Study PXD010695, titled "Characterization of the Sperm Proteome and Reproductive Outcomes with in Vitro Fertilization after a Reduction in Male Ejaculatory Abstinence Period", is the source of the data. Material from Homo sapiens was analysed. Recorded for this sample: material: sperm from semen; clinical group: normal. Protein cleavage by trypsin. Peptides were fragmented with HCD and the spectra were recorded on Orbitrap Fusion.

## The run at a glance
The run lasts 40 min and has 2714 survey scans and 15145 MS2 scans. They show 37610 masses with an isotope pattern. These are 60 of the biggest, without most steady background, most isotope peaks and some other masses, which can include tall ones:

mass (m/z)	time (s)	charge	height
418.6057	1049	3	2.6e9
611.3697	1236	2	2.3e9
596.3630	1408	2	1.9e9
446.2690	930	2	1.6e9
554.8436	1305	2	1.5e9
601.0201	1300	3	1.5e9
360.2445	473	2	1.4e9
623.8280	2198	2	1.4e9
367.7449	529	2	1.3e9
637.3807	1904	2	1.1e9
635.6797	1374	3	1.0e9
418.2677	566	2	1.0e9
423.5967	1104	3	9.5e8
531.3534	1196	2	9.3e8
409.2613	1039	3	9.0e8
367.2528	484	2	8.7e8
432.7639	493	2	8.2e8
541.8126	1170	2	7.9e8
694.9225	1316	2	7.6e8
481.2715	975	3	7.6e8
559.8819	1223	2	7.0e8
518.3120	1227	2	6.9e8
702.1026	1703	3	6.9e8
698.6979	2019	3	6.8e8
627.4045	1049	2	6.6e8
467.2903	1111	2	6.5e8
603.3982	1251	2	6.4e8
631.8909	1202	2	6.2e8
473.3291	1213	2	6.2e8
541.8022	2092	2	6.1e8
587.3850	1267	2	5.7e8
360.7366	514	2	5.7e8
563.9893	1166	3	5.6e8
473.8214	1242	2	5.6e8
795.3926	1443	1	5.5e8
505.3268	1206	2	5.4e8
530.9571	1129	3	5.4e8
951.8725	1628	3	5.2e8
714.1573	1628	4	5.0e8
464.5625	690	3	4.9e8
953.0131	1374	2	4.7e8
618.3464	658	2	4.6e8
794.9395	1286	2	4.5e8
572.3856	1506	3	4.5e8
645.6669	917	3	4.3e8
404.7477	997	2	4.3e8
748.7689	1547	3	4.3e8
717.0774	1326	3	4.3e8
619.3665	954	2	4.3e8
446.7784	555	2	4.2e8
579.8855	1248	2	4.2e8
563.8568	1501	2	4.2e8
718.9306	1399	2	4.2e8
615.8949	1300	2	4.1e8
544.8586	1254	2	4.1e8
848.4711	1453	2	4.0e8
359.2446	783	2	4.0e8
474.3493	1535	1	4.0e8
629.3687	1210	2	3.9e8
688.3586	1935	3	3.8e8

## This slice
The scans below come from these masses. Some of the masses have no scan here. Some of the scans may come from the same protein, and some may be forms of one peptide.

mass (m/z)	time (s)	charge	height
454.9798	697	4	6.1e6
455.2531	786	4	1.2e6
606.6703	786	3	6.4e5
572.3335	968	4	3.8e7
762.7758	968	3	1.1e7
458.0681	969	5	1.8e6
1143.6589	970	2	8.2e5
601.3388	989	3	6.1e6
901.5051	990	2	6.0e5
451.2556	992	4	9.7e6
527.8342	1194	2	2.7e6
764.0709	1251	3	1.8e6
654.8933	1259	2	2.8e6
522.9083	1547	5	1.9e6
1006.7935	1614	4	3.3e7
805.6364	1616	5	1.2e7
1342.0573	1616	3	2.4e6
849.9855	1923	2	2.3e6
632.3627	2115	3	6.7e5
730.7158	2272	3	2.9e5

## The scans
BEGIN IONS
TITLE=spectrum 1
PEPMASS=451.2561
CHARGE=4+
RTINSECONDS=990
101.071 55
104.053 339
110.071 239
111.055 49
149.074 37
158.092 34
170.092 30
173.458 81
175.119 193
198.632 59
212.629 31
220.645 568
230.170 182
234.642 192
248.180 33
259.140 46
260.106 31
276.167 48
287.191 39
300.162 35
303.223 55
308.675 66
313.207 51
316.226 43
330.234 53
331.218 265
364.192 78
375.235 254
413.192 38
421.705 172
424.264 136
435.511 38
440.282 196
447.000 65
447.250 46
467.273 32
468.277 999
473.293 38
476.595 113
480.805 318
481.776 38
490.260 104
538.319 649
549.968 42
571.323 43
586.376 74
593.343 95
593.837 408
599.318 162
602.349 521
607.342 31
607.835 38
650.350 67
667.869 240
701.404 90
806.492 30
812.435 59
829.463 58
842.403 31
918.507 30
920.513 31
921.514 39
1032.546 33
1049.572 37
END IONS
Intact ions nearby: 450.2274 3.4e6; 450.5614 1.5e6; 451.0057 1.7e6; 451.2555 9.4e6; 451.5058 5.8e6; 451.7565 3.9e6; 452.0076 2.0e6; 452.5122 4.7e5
Proposed sequence: (tmt)-THMQDLK(tmt)DVTR (confidence 0.99)
Source protein: Isoform 7 of Septin-4 (SEPTIN4, O43236-7) (or a close relative)
Fragment ions:
b_2 468.277
y_7^2 538.319
y_8^2 602.349
y_8-NH3^2 593.837
immonium M 104.053
y_6^2 480.805
b_1 331.218
y_3 375.235
y_9^2 667.869
immonium H 110.071
a_2 440.282
y_1 175.119
b_2^2 234.642
intact tag 230.170
b_5^2 421.705
b_3 599.318
y_5^2 424.264
b_8^3 476.595
y_4 490.260
y_8-H2O^2 593.343
internal-DLK(tmt)D 701.404
b_4^2 364.192
internal-DLK(tmt) 586.376
precursor-NH3^4 447.000
a_1 303.223
immonium Q 101.071
y_2 276.167
precursor-NH3^4+i 447.250
y_2-NH3 259.140
a_3 571.323
internal-K(tmt)D 473.293
b_5-NH3^2 413.192
b_3^2 300.162
y_1-NH3 158.092
b_5 842.403
internal-MQ 260.106

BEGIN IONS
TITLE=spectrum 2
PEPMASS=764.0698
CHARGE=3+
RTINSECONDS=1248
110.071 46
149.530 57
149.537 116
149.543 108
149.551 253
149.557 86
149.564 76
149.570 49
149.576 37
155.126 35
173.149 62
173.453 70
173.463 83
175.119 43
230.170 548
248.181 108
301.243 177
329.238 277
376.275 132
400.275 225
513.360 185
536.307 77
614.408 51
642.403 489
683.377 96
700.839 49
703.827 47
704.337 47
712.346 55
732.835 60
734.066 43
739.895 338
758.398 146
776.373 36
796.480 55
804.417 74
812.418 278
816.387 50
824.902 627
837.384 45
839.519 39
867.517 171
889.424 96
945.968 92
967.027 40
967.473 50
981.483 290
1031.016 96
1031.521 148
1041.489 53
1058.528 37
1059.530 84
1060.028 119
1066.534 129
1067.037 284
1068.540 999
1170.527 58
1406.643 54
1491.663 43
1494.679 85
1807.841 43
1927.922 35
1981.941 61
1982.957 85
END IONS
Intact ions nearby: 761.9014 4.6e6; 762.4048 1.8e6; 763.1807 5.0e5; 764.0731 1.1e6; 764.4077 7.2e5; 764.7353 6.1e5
Proposed sequence: (tmt)-VAIEPGAPRENDEFC(cam)K(tmt) (confidence 0.99)
Source protein: Sorbitol dehydrogenase (SORD, Q00796)
Fragment ions:
y_12^2 824.902
intact tag 230.170
b_4 642.403
b_12^2 739.895
y_15^2 981.483
y_4 812.418
b_1 329.238
b_2 400.275
b_3 513.360
a_1 301.243
b_7 867.517
precursor-NH3^3 758.398
y_1 376.275
y_3 683.377
y_13^2 889.424
y_14^2 945.968
y_2 536.307
b_13^2 804.417
y_7 1170.527
b_6 796.480
y_9^2 712.346
y_6 1041.489
a_4 614.408
y_12-NH3^2 816.387
y_9-NH3^2 703.827
a_7 839.519
y_11^2 776.373

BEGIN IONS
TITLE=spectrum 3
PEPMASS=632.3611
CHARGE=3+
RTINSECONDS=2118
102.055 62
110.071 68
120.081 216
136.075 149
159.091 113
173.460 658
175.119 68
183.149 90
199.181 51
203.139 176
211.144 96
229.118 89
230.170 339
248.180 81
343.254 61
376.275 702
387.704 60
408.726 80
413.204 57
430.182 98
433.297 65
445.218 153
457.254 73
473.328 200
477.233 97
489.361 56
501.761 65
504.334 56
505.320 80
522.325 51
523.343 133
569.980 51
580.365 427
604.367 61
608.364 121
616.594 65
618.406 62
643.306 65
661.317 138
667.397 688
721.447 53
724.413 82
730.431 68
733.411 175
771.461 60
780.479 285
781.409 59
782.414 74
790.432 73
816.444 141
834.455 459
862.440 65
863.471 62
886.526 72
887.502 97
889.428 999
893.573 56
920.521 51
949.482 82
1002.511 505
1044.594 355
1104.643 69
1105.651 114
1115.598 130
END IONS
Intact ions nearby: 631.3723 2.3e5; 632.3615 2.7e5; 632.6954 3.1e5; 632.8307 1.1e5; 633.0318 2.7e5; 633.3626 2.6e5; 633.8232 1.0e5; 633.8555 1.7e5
Proposed sequence: (tmt)-C(cam)SPSLDLLLSGFK(tmt) (confidence 0.99)
Source protein: Isoform 7 of Septin-4 (SEPTIN4, O43236-7) (or a close relative)
Fragment ions:
b_6 889.428
y_1 376.275
y_4 667.397
b_7 1002.511
y_3 580.365
intact tag 230.170
y_5 780.479
immonium F 120.081
b_4 661.317
y_2 523.343
b_8 1115.598
b_2 477.233
internal-LD 229.118
y_8-NH3 1104.643
b_4-H2O 643.306
internal-PSLD 413.204
y_6 893.573

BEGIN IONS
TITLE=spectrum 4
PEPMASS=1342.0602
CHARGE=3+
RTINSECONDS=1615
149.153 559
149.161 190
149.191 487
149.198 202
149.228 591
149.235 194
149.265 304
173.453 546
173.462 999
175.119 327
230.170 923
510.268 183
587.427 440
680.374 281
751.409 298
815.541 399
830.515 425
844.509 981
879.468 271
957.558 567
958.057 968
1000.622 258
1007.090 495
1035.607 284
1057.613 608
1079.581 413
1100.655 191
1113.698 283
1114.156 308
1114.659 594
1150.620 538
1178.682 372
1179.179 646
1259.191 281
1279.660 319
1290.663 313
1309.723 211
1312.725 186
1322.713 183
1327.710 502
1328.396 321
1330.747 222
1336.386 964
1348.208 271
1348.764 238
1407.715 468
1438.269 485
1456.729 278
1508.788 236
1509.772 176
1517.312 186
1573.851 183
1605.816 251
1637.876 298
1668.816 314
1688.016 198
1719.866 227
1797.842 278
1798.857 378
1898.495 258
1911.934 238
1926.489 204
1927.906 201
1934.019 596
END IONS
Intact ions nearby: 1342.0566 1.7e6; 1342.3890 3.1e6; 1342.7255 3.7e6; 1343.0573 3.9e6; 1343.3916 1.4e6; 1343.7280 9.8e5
Proposed sequence: (tmt)-K(tmt)VEGQLGC(cam)K(tmt)PEVTIEC(cam)TGAEASIQAGIYATR (confidence 0.99)
Source protein: Sorbitol dehydrogenase (SORD, Q00796)
Fragment ions:
b_9^2 844.509
b_11^2+i 958.057
precursor-NH3^3 1336.386
intact tag 230.170
b_15^2+i 1179.179
b_13^2 1057.613
b_14^2+i 1114.659
b_11^2 957.558
y_11 1150.620
b_12^2 1007.090
y_14 1407.715
b_1 587.427
y_10 1079.581
b_3 815.541
y_17+i 1798.857
b_15^2 1178.682
y_1 175.119
y_12 1279.660
y_16 1668.816
b_14^2 1114.156
y_7 751.409
b_6 1113.698
y_6 680.374
y_17 1797.842
y_8 879.468
b_5 1000.622
y_15 1508.788
b_8 1330.747
b_9 1688.016
b_8-H2O 1312.725
y_4 510.268

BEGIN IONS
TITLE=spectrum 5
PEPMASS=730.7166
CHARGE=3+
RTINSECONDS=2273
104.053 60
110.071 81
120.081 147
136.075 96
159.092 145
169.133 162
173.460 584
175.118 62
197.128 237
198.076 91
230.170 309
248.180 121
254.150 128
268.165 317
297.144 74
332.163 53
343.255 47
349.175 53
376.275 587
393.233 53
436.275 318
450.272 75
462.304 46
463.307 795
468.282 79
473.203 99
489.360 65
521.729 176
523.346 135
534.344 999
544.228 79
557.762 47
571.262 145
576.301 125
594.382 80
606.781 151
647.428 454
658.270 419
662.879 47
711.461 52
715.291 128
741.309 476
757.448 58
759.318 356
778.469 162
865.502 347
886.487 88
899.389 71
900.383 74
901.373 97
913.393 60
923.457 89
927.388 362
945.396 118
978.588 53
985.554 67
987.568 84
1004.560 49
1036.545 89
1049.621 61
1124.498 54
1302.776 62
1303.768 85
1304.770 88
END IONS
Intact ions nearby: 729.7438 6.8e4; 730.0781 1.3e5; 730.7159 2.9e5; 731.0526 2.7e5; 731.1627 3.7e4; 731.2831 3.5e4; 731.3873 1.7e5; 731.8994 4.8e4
Proposed sequence: (tmt)-YC(triox)NTWPVAISMLASK(tmt) (confidence 0.90)
Source protein: Sorbitol dehydrogenase (SORD, Q00796)
Fragment ions:
y_3 534.344
y_2 463.307
y_1 376.275
b_4-H2O 741.309
y_4 647.428
b_3 658.270
b_5-H2O 927.388
b_4 759.318
y_6 865.502
internal-PVA 268.165
intact tag 230.170
internal-PV 197.128
internal-PV-CO 169.133
y_5 778.469
immonium W 159.092
b_5 945.396
immonium Y 136.075
b_2 544.228
internal-PVAIS 468.282
y_8 1049.621
immonium M 104.053
b_7-NH3 1124.498
internal-ISM 332.163
b_1 393.233
y_7 978.588

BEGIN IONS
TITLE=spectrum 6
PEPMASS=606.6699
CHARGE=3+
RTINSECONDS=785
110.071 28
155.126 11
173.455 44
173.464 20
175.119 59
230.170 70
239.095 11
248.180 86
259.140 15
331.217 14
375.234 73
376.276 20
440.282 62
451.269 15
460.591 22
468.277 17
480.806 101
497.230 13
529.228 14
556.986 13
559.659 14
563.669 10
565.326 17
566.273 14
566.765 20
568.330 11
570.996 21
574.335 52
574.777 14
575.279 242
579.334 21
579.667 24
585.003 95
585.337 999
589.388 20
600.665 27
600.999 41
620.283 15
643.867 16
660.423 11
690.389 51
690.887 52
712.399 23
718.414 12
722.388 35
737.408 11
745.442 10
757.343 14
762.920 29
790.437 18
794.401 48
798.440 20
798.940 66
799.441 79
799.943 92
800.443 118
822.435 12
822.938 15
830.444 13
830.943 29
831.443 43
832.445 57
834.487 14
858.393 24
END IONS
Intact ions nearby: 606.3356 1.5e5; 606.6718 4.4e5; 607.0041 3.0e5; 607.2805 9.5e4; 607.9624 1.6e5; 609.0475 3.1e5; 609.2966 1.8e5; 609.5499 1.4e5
Compared with scan 1, this peptide measures about 15.99 Da heavier. Recurring here: scan 1's b_1, b_2, y_1, y_3 and y_6^2. Shifted by that mass: that scan's b_5 to 858.393.
Proposed sequence: (tmt)-THM(ox)QDLK(tmt)DVTR (confidence 0.95)
Source protein: Isoform 7 of Septin-4 (SEPTIN4, O43236-7) (or a close relative)
Fragment ions:
precursor-CH4SO^3 585.337
y_6^2 480.806
y_3 375.234
intact tag 230.170
a_2 440.282
y_1 175.119
b_5-CH4SO 794.401
precursor-NH3^3 600.999
b_8^2 722.388
b_9-H2O^2 762.920
immonium H 110.071
precursor-H2O^3 600.665
b_5 858.393
b_2 468.277
y_2-NH3 259.140
b_1 331.217

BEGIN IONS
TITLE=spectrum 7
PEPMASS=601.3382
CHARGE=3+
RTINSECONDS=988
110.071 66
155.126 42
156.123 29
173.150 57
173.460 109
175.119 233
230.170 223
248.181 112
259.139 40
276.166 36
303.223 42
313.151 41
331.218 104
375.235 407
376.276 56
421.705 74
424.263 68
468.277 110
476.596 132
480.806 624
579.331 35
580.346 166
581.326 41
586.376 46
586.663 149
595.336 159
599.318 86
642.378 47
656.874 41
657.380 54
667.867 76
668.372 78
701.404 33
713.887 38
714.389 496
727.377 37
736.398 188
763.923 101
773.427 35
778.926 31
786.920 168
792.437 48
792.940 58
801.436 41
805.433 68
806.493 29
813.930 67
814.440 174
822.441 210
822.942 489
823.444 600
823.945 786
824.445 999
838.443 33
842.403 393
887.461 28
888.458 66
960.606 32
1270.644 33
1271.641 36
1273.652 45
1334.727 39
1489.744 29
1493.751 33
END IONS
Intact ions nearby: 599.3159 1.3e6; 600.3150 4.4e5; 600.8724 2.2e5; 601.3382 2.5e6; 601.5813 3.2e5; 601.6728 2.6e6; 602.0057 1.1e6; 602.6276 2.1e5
The same neutral mass as scan 1, in a different charge state and at about the same time. Recurring here: scan 1's b_5, b_5^2, y_1, y_2, y_3, y_5^2, y_6^2 and y_9^2.
Proposed sequence: (tmt)-THMQDLK(tmt)DVTR (confidence 0.99)
Source protein: Isoform 7 of Septin-4 (SEPTIN4, O43236-7) (or a close relative)
Fragment ions:
y_6^2 480.806
b_8^2 714.389
y_3 375.235
b_5 842.403
y_1 175.119
intact tag 230.170
y_10^2 736.398
b_10^2 814.440
precursor-H2O^3 595.336
b_2 468.277
b_1 331.218
b_9^2 763.923
b_3 599.318
y_9^2+i 668.372
y_9^2 667.867
b_5^2 421.705
y_5^2 424.263
immonium H 110.071
b_7^2+i 657.380
internal-DLK(tmt) 586.376
a_1 303.223
b_7^2 656.874
y_2-NH3 259.139
y_9 1334.727
b_4 727.377
y_2 276.166
internal-DLK(tmt)D 701.404
y_6 960.606

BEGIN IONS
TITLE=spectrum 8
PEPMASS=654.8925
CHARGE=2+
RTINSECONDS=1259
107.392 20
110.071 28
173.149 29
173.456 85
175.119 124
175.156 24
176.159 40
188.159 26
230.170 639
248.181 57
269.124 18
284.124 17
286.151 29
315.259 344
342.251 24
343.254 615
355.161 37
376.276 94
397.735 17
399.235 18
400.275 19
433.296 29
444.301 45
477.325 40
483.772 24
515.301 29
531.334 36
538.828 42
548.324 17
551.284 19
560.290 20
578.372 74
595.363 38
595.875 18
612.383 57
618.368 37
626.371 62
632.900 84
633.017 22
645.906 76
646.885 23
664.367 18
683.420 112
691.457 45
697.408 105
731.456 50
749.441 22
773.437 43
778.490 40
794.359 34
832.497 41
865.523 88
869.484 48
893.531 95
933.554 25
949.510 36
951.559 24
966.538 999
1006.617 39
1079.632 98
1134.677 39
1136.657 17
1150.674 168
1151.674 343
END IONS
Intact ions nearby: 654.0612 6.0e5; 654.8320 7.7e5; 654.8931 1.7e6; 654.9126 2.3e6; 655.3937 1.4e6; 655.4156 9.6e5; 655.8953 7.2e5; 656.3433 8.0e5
Proposed sequence: (tmt)-LPGEAPVIQR (confidence 0.90)
Source protein: Golgi-specific brefeldin A-resistance guanine nucleotide exchange factor 1 (GBF1, Q92538)
Fragment ions:
y_9 966.538
intact tag 230.170
b_1 343.254
a_1 315.259
y_1 175.119
y_6 683.420
b_5 697.408
b_7 893.531
b_4 626.371
y_5 612.383
y_8 869.484
b_9 1134.677
b_8 1006.617
internal-PGEA 355.161
y_9-NH3 949.510
y_2-NH3 286.151
y_9^2 483.772
internal-PGEAPV 551.284
y_3-NH3 399.235
internal-PGE 284.124
Likely co-fragmented peptide: (tmt)-LTSSLTTK(tmt), charge 2, m/z 654.91; its peaks: y_1 376.276, b_2 444.301, y_2 477.325, b_3 531.334, y_3 578.372, b_4 618.368, y_4 691.457, y_5 778.490, b_6 832.497, y_6 865.523

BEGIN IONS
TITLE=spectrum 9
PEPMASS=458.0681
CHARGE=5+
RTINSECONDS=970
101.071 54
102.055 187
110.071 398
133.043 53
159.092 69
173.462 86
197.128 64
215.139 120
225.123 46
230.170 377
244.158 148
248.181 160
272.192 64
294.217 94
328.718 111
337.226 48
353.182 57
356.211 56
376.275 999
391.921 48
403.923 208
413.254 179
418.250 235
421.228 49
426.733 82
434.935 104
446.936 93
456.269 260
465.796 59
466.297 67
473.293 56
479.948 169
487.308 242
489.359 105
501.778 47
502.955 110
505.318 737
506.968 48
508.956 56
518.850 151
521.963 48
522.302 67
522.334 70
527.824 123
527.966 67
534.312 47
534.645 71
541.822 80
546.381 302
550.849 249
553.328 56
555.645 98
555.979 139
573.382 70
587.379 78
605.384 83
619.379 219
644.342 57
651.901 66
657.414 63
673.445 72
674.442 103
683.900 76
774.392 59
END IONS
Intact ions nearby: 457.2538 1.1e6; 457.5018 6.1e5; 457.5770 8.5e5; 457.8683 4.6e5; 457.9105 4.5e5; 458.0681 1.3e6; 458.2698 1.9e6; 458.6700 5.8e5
Proposed sequence: (tmt)-K(tmt)PM(ox)VLGHEASGTVEK(tmt) (confidence 0.99)
Source protein: Sorbitol dehydrogenase (SORD, Q00796)
Fragment ions:
y_1 376.275
y_2 505.318
immonium H 110.071
intact tag 230.170
b_8^3 456.269
b_6^2 550.849
y_2-H2O 487.308
b_7^2 619.379
immonium E 102.055
b_7^3 413.254
b_9^3 479.948
y_2-H2O^2 244.158
b_1^2 294.217
b_8^2 683.900
b_5^2 522.334
b_11^3 527.966
b_4^2+i 466.297
b_4^2 465.796
b_10^3 508.956

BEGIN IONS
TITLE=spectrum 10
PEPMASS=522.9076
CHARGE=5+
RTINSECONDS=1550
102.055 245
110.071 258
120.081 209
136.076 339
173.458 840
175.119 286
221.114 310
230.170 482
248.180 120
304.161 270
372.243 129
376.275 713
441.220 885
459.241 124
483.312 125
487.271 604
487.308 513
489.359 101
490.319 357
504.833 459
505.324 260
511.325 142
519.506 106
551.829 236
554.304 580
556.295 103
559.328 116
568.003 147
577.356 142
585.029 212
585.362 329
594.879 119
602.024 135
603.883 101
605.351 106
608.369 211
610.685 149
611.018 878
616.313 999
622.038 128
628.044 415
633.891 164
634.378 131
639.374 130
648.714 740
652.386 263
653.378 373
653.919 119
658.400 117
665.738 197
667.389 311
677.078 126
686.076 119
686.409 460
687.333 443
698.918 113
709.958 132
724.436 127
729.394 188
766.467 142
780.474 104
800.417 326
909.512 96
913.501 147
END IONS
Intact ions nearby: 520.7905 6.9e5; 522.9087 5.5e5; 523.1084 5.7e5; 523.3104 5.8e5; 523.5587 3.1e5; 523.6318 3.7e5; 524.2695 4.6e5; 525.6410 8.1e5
Proposed sequence: (tmt)-AADEIEK(tmt)EK(tmt)ELLIHER (confidence 0.99)
Source protein: Ubiquitin thioesterase otulin (OTULIN, Q96BN8)
Fragment ions:
b_4 616.313
y_3 441.220
b_10^3 611.018
b_11^3 648.714
b_3 487.271
y_4 554.304
internal-EK(tmt) 487.308
intact tag 230.170
b_12^3 686.409
y_11^3 628.044
y_10^3+i 585.362
y_5 667.389
y_3^2 221.114
y_1 175.119
y_2 304.161
immonium H 110.071
immonium E 102.055
y_10^3 585.029
y_12^3 665.738
b_5 729.394
y_8^2 633.891
b_9^3 568.003
b_2 372.243
precursor-NH3^5 519.506
y_6 780.474
y_7 909.512
Likely co-fragmented peptide: (tmt)-NDPMLLYNK(tmt), charge 3, m/z 522.63; its peaks: y_1 376.275, b_2 459.241, y_2 490.319, b_3 556.295, y_3 653.378, b_4 687.333, y_4 766.467, b_5 800.417, b_6 913.501

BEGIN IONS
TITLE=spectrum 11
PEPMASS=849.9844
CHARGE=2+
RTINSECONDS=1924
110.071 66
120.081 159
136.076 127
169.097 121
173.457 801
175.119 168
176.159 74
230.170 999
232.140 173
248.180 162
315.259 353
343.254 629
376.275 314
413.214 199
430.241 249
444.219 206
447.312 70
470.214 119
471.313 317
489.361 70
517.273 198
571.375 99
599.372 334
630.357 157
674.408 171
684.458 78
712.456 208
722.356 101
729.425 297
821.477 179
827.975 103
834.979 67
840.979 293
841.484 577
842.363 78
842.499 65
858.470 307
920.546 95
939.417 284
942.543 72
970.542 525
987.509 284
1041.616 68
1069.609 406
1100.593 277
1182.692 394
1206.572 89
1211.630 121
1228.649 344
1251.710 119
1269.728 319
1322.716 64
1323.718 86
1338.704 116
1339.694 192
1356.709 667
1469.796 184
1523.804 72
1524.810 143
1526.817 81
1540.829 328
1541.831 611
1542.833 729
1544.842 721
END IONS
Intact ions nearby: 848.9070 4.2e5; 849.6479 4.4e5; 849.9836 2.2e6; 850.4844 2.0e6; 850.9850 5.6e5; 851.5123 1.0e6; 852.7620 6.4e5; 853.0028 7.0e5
Proposed sequence: (tmt)-IQQLEEVLSPTGR (confidence 0.99)
Source protein: Coiled-coil domain-containing protein 159 (CCDC159, P0C7I6)
Fragment ions:
intact tag 230.170
y_12 1356.709
b_1 343.254
precursor-H2O^2+i 841.484
b_6 970.542
b_7 1069.609
b_8 1182.692
a_1 315.259
y_11 1228.649
b_3 599.372
b_9 1269.728
b_2 471.313
y_8 858.470
y_7 729.425
precursor-H2O^2 840.979
y_9 987.509
y_10 1100.593
y_4 430.241
b_4 712.456
y_4-NH3 413.214
y_5 517.273
y_12-NH3 1339.694
y_2 232.140
y_1 175.119
y_6 630.357
y_11-NH3 1211.630
b_9-H2O 1251.710
y_12-H2O 1338.704
a_3 571.375
a_4 684.458
a_6 942.543
a_7 1041.616

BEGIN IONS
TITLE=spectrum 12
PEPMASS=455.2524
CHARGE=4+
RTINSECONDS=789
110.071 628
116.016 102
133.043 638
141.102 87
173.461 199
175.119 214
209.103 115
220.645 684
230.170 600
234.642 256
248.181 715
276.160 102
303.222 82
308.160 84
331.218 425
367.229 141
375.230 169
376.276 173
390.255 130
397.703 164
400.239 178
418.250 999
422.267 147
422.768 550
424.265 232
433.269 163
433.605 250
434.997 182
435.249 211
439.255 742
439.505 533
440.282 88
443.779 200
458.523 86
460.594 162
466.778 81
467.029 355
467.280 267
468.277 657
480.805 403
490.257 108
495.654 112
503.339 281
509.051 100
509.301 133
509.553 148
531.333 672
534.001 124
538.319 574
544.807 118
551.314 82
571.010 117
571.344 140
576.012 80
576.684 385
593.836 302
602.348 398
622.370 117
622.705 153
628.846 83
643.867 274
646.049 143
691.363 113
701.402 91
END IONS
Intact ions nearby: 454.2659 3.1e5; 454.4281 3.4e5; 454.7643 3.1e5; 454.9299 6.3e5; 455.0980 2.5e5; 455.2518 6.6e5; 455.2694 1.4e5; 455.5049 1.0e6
The same neutral mass as scan 6, in a different charge state and at about the same time. The peaks in common include that scan's b_1, b_2, y_1 and y_6^2.
Proposed sequence: (tmt)-THM(ox)QDLK(tmt)DVTR (confidence 0.99)
Source protein: Isoform 7 of Septin-4 (SEPTIN4, O43236-7) (or a close relative)
Fragment ions:
precursor-CH4SO^4 439.255
b_2 468.277
immonium H 110.071
intact tag 230.170
y_7^2 538.319
precursor-CH4SO^4+i 439.505
b_1 331.218
y_6^2 480.805
y_8^2 602.348
y_8-NH3^2 593.836
b_2^2 234.642
y_5^2 424.265
y_1 175.119
y_4 490.257
internal-DLK(tmt)D 701.402
a_2 440.282
b_3^2 308.160
b_3-CH4SO 551.314
a_1 303.222

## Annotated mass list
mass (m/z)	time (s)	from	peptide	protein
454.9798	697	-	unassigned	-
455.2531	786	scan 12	(tmt)-THM(ox)QDLK(tmt)DVTR	SEPTIN4 (or a close relative)
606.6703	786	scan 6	(tmt)-THM(ox)QDLK(tmt)DVTR	SEPTIN4 (or a close relative)
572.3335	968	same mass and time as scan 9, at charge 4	(tmt)-K(tmt)PM(ox)VLGHEASGTVEK(tmt)	SORD
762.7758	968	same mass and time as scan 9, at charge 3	(tmt)-K(tmt)PM(ox)VLGHEASGTVEK(tmt)	SORD
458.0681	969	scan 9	(tmt)-K(tmt)PM(ox)VLGHEASGTVEK(tmt)	SORD
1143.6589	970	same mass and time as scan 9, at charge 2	(tmt)-K(tmt)PM(ox)VLGHEASGTVEK(tmt)	SORD
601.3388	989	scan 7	(tmt)-THMQDLK(tmt)DVTR	SEPTIN4 (or a close relative)
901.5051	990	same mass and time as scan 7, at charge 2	(tmt)-THMQDLK(tmt)DVTR	SEPTIN4 (or a close relative)
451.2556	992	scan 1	(tmt)-THMQDLK(tmt)DVTR	SEPTIN4 (or a close relative)
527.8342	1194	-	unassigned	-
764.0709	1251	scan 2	(tmt)-VAIEPGAPRENDEFC(cam)K(tmt)	SORD
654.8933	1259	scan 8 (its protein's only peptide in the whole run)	(tmt)-LPGEAPVIQR	GBF1 (rests on one peptide)
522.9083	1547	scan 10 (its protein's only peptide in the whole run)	(tmt)-AADEIEK(tmt)EK(tmt)ELLIHER	OTULIN (rests on one peptide)
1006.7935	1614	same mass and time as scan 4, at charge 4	(tmt)-K(tmt)VEGQLGC(cam)K(tmt)PEVTIEC(cam)TGAEASIQAGIYATR	SORD
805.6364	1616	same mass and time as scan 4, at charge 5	(tmt)-K(tmt)VEGQLGC(cam)K(tmt)PEVTIEC(cam)TGAEASIQAGIYATR	SORD
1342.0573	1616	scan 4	(tmt)-K(tmt)VEGQLGC(cam)K(tmt)PEVTIEC(cam)TGAEASIQAGIYATR	SORD
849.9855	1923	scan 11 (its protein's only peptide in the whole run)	(tmt)-IQQLEEVLSPTGR	CCDC159 (rests on one peptide)
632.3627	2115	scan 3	(tmt)-C(cam)SPSLDLLLSGFK(tmt)	SEPTIN4 (or a close relative)
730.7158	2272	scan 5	(tmt)-YC(triox)NTWPVAISMLASK(tmt)	SORD

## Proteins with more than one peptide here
- Scans 1, 3, 6, 7 and 12: 2 peptides of Isoform 7 of Septin-4 (SEPTIN4, O43236-7). These scans cover residues 451-463 and 908-918 of its 996 residues. Each could also come from a close relative.
- Scans 2, 4, 5 and 9: 4 peptides of Sorbitol dehydrogenase (SORD, Q00796). These scans cover residues 64-78, 92-107, 235-265 and 300-314 of its 357 residues.